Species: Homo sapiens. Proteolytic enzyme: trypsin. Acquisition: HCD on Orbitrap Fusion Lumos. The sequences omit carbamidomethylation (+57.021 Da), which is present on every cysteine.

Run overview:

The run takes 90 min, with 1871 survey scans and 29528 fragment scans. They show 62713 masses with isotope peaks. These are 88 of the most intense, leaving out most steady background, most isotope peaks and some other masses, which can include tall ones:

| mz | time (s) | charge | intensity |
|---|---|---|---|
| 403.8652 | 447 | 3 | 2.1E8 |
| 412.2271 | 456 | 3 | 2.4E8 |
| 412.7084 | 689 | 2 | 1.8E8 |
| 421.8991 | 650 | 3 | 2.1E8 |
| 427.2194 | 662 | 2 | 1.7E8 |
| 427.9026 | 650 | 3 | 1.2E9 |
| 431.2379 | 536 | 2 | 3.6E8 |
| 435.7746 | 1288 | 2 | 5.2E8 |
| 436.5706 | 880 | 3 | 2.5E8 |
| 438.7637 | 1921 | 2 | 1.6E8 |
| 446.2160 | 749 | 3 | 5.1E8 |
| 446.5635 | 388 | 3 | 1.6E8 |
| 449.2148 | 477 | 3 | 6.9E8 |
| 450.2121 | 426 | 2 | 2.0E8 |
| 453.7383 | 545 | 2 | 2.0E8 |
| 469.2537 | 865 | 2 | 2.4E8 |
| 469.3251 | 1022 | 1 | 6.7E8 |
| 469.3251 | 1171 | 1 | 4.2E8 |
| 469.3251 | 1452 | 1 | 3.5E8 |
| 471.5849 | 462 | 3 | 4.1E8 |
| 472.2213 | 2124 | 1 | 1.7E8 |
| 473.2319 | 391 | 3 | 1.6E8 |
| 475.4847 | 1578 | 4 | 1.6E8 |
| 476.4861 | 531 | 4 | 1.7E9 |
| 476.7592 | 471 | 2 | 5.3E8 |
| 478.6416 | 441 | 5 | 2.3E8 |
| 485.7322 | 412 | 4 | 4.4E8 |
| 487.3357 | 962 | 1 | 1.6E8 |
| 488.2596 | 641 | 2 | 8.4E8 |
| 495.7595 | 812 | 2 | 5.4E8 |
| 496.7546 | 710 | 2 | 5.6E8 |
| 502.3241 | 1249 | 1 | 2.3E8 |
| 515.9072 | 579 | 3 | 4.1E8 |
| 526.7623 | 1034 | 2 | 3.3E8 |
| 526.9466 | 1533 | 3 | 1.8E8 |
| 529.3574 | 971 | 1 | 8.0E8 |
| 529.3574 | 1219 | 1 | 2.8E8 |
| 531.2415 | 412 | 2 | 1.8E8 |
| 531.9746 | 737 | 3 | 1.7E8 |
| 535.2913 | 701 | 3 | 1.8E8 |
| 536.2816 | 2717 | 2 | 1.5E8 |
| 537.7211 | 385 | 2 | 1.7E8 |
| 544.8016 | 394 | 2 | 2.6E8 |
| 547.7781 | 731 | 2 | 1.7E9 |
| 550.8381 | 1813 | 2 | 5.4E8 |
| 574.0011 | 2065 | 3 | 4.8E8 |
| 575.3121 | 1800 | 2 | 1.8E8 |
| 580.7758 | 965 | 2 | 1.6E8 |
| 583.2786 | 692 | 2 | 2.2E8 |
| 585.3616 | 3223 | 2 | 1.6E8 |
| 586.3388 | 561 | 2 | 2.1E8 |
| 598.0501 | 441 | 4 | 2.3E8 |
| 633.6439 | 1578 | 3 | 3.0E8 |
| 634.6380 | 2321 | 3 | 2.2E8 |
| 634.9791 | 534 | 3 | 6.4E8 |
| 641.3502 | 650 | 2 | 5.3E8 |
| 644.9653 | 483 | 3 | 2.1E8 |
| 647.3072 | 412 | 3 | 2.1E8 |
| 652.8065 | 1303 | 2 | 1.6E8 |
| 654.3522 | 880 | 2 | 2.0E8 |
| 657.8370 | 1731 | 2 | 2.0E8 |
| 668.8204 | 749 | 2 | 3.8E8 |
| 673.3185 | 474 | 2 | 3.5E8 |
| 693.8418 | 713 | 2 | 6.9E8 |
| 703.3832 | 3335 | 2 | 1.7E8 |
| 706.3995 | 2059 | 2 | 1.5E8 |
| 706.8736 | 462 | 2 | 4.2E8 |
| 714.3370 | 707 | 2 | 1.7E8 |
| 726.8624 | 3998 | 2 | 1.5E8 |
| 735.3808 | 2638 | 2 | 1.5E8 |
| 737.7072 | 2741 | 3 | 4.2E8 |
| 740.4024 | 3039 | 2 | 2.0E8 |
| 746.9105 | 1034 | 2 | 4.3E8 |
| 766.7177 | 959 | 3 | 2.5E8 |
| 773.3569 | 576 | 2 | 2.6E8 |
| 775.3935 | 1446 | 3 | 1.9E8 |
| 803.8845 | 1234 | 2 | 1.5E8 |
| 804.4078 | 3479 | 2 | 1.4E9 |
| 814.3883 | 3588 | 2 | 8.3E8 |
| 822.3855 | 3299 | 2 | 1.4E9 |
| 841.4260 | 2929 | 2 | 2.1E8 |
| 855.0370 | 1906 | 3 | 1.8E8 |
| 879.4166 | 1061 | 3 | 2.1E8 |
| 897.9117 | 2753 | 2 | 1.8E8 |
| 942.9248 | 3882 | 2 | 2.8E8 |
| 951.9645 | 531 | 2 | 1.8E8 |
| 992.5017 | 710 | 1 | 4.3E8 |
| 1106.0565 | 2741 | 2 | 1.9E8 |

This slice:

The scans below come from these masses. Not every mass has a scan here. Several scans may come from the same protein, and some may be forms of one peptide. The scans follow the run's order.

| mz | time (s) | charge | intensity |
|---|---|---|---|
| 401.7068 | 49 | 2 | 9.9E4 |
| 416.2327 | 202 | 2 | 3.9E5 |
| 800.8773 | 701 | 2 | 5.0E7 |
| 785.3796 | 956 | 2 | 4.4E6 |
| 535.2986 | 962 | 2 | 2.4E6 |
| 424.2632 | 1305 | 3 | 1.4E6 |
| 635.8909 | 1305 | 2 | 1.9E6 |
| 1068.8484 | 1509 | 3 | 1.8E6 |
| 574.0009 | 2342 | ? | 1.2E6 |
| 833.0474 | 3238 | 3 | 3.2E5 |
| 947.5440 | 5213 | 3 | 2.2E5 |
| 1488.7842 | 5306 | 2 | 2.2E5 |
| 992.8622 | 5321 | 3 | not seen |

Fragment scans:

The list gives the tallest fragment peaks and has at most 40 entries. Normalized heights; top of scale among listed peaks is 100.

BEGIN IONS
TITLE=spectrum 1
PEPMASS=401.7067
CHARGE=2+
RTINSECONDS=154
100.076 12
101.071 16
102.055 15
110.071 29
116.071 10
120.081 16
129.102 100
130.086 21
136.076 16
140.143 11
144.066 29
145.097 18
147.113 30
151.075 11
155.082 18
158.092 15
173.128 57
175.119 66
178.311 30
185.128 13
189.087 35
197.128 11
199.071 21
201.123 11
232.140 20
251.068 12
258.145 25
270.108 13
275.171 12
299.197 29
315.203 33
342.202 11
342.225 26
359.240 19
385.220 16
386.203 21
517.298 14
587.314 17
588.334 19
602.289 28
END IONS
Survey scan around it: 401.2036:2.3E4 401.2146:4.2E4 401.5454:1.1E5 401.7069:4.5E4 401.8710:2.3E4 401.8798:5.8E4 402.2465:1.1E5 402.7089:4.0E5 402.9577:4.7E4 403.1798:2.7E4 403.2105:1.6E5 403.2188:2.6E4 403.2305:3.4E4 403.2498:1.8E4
Shortlist:
1. EQADAIR | very low
Fragment assignments: immonium Q at 101.071; a1 at 102.055; y1-NH3 at 158.092; y1 at 175.119; y3 at 359.240

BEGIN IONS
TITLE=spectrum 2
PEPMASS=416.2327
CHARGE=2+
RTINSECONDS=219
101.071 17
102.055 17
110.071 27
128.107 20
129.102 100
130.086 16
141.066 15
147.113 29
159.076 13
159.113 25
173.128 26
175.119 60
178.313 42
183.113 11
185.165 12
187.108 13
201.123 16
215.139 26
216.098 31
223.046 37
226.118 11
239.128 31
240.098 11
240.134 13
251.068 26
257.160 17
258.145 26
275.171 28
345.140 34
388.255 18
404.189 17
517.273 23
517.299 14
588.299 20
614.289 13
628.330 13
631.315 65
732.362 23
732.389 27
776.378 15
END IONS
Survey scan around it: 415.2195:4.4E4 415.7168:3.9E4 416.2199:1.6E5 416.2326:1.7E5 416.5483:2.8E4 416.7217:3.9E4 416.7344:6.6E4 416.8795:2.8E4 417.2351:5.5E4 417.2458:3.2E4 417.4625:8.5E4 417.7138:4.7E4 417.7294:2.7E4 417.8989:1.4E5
Shortlist:
1. VSQEIQK | high
Fragment assignments: immonium Q at 101.071; immonium E at 102.055; y1-H2O at 129.102; y1-NH3 at 130.086; y1 at 147.113; a2 at 159.113; b2 at 187.108; y2-H2O at 257.160; y2-NH3 at 258.145; y2 at 275.171; int(SQE) at 345.140; y3 at 388.255; y4 at 517.299; y5-NH3 at 628.330; y6 at 732.389

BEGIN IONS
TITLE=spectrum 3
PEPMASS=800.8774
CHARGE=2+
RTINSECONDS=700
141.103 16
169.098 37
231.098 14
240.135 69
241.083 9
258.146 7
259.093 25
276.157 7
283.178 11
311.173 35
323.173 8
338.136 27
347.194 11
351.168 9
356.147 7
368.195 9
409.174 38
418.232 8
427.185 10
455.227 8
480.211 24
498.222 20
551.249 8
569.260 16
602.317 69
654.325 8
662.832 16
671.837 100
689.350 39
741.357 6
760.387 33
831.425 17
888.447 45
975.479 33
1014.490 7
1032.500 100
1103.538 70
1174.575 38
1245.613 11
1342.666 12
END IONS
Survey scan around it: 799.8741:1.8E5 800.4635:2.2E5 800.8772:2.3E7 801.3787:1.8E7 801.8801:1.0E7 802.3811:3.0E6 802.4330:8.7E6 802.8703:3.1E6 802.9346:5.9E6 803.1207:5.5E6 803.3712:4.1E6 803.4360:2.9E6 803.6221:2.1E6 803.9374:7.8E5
Shortlist:
1. EEPAAAGSGAASPSAAEK | high
Fragment assignments: int(PA-CO) at 141.103; int(PA) at 169.098; a2 at 231.098; int(PAA) at 240.135; b2-H2O at 241.083; y2-H2O at 258.146; b2 at 259.093; y2 at 276.157; int(PAAA) at 311.173; b3-H2O at 338.136; y3 at 347.194; b3 at 356.147; int(PAAAG) at 368.195; b4-H2O at 409.174; y4 at 418.232; b4 at 427.185; int(PAAAGS) at 455.227; b5-H2O at 480.211; b5 at 498.222; b6-H2O at 551.249; b6 at 569.260; y6 at 602.317; y16-H2O²⁺ at 662.832; y16²⁺ at 671.837; y7 at 689.350; y8 at 760.387; y9 at 831.425; y10 at 888.447; y11 at 975.479; y12-H2O at 1014.490; y12 at 1032.500; y13 at 1103.538; y14 at 1174.575; y15 at 1245.613; y16 at 1342.666

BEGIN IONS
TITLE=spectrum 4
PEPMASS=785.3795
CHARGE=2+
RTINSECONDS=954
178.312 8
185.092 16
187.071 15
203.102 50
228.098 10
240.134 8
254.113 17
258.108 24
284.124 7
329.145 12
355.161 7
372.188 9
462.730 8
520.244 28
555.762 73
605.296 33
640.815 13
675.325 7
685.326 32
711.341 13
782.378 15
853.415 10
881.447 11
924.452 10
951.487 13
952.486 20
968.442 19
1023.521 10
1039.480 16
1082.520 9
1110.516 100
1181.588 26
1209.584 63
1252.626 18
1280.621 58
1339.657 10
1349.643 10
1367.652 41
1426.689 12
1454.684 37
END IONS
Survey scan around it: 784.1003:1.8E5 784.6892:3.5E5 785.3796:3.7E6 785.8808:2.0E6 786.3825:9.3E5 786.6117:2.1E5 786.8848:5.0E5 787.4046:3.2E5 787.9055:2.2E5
Shortlist:
1. GEAAAERPGEAAVASSP | high
Fragment assignments: y2-H2O at 185.092; b2 at 187.071; y2 at 203.102; b3 at 258.108; int(PGE) at 284.124; b4 at 329.145; int(PGEA) at 355.161; b11²⁺ at 520.244; b12²⁺ at 555.762; b13²⁺ at 605.296; b14²⁺ at 640.815; b15-H2O²⁺ at 675.325; b7 at 685.326; b8 at 782.378; b10 at 968.442; y11-H2O at 1023.521; b11 at 1039.480; a12 at 1082.520; b12 at 1110.516; a13 at 1181.588; b13 at 1209.584; a14 at 1252.626; b14 at 1280.621; a15 at 1339.657; b15-H2O at 1349.643; b15 at 1367.652; a16 at 1426.689; b16 at 1454.684

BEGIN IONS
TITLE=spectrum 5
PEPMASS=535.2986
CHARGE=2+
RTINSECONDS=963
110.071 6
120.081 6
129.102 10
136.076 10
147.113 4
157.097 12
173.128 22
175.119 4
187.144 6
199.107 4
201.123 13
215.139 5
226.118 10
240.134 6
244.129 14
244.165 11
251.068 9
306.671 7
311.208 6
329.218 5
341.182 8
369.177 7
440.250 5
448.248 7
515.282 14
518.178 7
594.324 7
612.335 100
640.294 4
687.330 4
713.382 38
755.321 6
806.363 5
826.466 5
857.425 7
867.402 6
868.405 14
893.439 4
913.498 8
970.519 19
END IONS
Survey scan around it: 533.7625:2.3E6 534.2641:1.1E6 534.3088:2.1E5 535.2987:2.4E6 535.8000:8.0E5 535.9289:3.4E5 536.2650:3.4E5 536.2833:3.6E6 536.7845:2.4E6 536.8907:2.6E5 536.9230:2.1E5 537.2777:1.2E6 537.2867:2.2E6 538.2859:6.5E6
Shortlist:
1. VGSLTPPSSPK | high
Fragment assignments: a2 at 129.102; y1 at 147.113; b2 at 157.097; int(SL-CO) at 173.128; int(LT-CO) at 187.144; int(TP) at 199.107; int(SL) at 201.123; int(LT) at 215.139; b3-H2O at 226.118; b3 at 244.129; y2 at 244.165; y6²⁺ at 306.671; int(PPSS) at 369.177; b5-H2O at 440.250; y9-H2O²⁺ at 448.248; y5 at 515.282; y6-H2O at 594.324; y6 at 612.335; y7 at 713.382; y8 at 826.466; y9 at 913.498; y10 at 970.519

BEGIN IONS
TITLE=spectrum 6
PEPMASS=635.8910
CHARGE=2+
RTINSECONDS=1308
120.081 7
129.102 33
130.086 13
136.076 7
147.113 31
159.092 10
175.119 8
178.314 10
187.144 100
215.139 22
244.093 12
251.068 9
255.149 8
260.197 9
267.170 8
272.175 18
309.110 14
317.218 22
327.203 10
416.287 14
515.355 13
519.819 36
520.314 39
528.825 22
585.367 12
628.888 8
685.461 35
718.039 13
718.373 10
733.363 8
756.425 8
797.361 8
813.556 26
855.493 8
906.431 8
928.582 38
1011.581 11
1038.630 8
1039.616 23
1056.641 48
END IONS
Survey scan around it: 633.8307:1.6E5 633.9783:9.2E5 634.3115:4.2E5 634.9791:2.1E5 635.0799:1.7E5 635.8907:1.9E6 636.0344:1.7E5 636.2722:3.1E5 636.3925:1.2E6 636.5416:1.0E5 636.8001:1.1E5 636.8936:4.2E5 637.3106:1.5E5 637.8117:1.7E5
Shortlist:
1. TIQDKGIVVGIK | high
Fragment assignments: y1-H2O at 129.102; y1-NH3 at 130.086; y1 at 147.113; a2 at 187.144; b2 at 215.139; int(QD) at 244.093; y2 at 260.197; y3 at 317.218; y4 at 416.287; y5 at 515.355; y10-H2O²⁺ at 519.819; y10-NH3²⁺ at 520.314; y10²⁺ at 528.825; y11²⁺ at 585.367; y7 at 685.461; b7 at 756.425; y8 at 813.556; b8 at 855.493; y9 at 928.582; b10 at 1011.581; y10-H2O at 1038.630; y10-NH3 at 1039.616; y10 at 1056.641

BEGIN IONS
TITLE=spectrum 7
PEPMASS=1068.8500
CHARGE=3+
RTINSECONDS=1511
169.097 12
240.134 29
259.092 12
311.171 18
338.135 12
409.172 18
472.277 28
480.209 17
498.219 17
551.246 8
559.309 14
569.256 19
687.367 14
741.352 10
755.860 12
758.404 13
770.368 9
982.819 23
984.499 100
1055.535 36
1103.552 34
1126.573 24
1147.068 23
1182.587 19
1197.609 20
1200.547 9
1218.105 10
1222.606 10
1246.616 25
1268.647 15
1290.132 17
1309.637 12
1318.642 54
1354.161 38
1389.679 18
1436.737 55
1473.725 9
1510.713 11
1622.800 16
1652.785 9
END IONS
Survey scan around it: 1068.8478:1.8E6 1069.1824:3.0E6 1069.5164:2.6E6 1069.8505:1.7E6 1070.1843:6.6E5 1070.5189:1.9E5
Compared with scan 3, this peptide measures about 1603.79 Da heavier. The peaks in common include scan 3's b2, b5 and b6. Shifted by that mass, divided by the ion's charge: scan 3's y16²⁺ to 1473.725 (y34²⁺ here).
Shortlist:
1. EEPAAAGSGAASPSAAEKGEPAAAAAPEAGASPVEK | high
Fragment assignments: int(PA) at 169.097; int(PAA) at 240.134; b2 at 259.092; int(PAAA) at 311.171; b3-H2O at 338.135; b4-H2O at 409.172; y4 at 472.277; b5-H2O at 480.209; b5 at 498.219; b6-H2O at 551.246; y5 at 559.309; b6 at 569.256; y7 at 687.367; y8 at 758.404; y34³⁺ at 982.819; y10 at 984.499; y11 at 1055.535; y24²⁺ at 1103.552; y12 at 1126.573; y25²⁺ at 1147.068; y26²⁺ at 1182.587; y13 at 1197.609; y27²⁺ at 1218.105; y28²⁺ at 1246.616; y14 at 1268.647; y29²⁺ at 1290.132; y30-H2O²⁺ at 1309.637; y30²⁺ at 1318.642; y31²⁺ at 1354.161; y32²⁺ at 1389.679; y16 at 1436.737; y34²⁺ at 1473.725; y18 at 1622.800

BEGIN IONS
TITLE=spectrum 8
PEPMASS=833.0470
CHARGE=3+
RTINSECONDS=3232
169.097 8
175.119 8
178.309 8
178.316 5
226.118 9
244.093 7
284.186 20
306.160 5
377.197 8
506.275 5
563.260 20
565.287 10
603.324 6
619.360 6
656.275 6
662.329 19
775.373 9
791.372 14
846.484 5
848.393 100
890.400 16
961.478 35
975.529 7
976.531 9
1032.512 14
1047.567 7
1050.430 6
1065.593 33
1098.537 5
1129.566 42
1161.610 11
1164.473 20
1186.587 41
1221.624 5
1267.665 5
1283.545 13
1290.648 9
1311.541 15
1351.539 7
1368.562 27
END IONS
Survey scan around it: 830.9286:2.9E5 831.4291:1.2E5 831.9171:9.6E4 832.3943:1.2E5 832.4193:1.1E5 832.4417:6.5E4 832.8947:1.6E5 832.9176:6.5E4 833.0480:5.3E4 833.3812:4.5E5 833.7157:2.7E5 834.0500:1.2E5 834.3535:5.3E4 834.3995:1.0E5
Shortlist:
1. FGRELGDDCNFGPALGEVGEAMR | high
Fragment assignments: int(PA) at 169.097; y1 at 175.119; int(GPA) at 226.118; y2 at 306.160; y3 at 377.197; y5 at 563.260; y11²⁺ at 565.287; b5 at 603.324; b11²⁺ at 656.275; y6 at 662.329; b7 at 775.373; y7 at 791.372; y8 at 848.393; b8 at 890.400; y9 at 961.478; y10 at 1032.512; b9 at 1050.430; y11 at 1129.566; b10 at 1164.473; y12 at 1186.587; a11 at 1283.545; b11 at 1311.541; b12-NH3 at 1351.539; b12 at 1368.562

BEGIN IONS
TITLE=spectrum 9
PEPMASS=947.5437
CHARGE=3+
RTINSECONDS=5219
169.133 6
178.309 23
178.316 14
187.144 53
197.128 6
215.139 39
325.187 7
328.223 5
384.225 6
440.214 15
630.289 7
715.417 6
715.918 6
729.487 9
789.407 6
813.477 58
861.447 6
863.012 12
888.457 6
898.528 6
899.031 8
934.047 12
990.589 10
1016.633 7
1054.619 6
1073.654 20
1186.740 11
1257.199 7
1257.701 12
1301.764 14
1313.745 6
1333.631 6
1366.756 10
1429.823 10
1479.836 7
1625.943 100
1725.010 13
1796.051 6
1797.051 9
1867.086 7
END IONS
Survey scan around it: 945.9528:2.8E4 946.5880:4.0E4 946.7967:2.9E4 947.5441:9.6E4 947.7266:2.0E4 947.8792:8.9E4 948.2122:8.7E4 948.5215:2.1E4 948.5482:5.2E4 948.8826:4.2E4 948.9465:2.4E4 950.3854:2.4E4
Shortlist:
1. TIIGSFNGALAAVPVQDLGSTVIKEVLK | high
Fragment assignments: a2 at 187.144; b2-H2O at 197.128; b2 at 215.139; int(PVQ) at 325.187; b3 at 328.223; int(PVQD) at 440.214; y13²⁺ at 715.417; y13²⁺+i at 715.918; y6 at 729.487; y15²⁺ at 813.477; b9 at 861.447; y16²⁺ at 863.012; y17²⁺ at 898.528; y17²⁺+i at 899.031; y18²⁺ at 934.047; y19²⁺ at 990.589; y9 at 1016.633; y21²⁺ at 1054.619; y10 at 1073.654; y11 at 1186.740; y25²⁺ at 1257.199; y25²⁺+i at 1257.701; y12 at 1301.764; y26²⁺ at 1313.745; y13 at 1429.823; y15 at 1625.943; y16 at 1725.010; y17 at 1796.051; y17+i at 1797.051; y18 at 1867.086

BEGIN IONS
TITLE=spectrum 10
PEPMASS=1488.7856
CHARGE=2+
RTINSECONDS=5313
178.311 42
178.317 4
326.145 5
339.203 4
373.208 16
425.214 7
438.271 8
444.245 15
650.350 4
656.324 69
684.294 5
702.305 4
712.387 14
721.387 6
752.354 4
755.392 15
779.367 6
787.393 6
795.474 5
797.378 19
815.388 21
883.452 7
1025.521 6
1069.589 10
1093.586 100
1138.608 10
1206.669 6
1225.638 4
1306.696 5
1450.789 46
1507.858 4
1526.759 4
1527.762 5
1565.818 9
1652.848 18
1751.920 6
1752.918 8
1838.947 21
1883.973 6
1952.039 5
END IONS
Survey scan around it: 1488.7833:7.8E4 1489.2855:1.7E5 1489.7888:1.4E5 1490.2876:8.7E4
Shortlist:
1. GGQTVDSGLPLLSVSDPFIPLQVPDAPEK | high
Fragment assignments: b4-H2O at 326.145; int(PLQ) at 339.203; y3 at 373.208; b5-H2O at 425.214; int(PLQV) at 438.271; y4 at 444.245; int(PLQVPD) at 650.350; y6 at 656.324; b8-H2O at 684.294; b8 at 702.305; y7 at 755.392; a9 at 787.393; b9-H2O at 797.378; b9 at 815.388; y8 at 883.452; b11 at 1025.521; y10 at 1093.586; b12 at 1138.608; y11 at 1206.669; b13 at 1225.638; b14-H2O at 1306.696; y13 at 1450.789; b16 at 1526.759; b16+i at 1527.762; y14 at 1565.818; y15 at 1652.848; y16 at 1751.920; y16+i at 1752.918; y17 at 1838.947; b19 at 1883.973; y18 at 1952.039

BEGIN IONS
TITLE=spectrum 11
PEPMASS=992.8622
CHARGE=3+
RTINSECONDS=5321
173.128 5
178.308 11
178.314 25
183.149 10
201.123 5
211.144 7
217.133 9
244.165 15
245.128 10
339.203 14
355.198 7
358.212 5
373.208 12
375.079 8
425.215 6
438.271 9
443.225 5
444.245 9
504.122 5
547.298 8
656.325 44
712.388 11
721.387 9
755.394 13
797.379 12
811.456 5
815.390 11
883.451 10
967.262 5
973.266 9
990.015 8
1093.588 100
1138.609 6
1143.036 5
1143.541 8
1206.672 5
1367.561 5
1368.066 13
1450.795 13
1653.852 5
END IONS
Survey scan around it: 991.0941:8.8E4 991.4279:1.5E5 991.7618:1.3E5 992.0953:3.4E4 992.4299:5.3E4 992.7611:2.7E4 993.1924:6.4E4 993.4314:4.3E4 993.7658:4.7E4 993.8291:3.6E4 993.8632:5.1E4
The same neutral mass as scan 10, in a different charge state and at about the same time. The peaks in common include scan 10's y3, y4, y6, y7, y8, y10, y11 and y13.
Shortlist:
1. GGQTVDSGLPLLSVSDPFIPLQVPDAPEK | fairly high
Fragment assignments: int(TV-CO) at 173.128; int(LP-CO) at 183.149; int(TV) at 201.123; int(LP) at 211.144; int(PF-CO) at 217.133; int(PF) at 245.128; int(PLQ) at 339.203; y3-H2O at 355.198; int(PFI) at 358.212; y3 at 373.208; b5-H2O at 425.215; int(PLQV) at 438.271; b5 at 443.225; y4 at 444.245; y10²⁺ at 547.298; y6 at 656.325; y7 at 755.394; b9-H2O at 797.379; b9 at 815.390; y8 at 883.451; y10 at 1093.588; b12 at 1138.609; y11 at 1206.672; y13 at 1450.795

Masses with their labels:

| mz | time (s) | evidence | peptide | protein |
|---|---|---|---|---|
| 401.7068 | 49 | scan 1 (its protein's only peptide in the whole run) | EQADAIR (only a guess) | DNAJC27, if the peptide is right (rests on one peptide) |
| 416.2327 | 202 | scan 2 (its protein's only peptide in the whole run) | VSQEIQK | CCDC91 (rests on one peptide) |
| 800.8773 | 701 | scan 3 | EEPAAAGSGAASPSAAEK | MARCKS |
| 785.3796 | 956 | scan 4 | GEAAAERPGEAAVASSP | MARCKS |
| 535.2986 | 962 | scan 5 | VGSLTPPSSPK | AAK1 |
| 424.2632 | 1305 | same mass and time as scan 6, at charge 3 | TIQDKGIVVGIK | ALDOC |
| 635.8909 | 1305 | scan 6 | TIQDKGIVVGIK | ALDOC |
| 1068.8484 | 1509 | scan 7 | EEPAAAGSGAASPSAAEKGEPAAAAAPEAGASPVEK | MARCKS |
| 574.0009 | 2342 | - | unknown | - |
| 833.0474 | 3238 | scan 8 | FGRELGDDCNFGPALGEVGEAMR | SH3GL2 |
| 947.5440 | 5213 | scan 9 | TIIGSFNGALAAVPVQDLGSTVIKEVLK | ACAT2 |
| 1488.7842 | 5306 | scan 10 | GGQTVDSGLPLLSVSDPFIPLQVPDAPEK | AAK1 |
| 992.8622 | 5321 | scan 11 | GGQTVDSGLPLLSVSDPFIPLQVPDAPEK | AAK1 |

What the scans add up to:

- Scans 3, 4 and 7: 3 peptides of Myristoylated alanine-rich C-kinase substrate (MARCKS, P29966). These scans cover residues 12-28 and 70-105 of its 332 residues.
- Scans 5, 10 and 11: 2 peptides of AP2-associated protein kinase 1 (AAK1, Q2M2I8). These scans cover residues 616-626 and 762-790 of its 961 residues.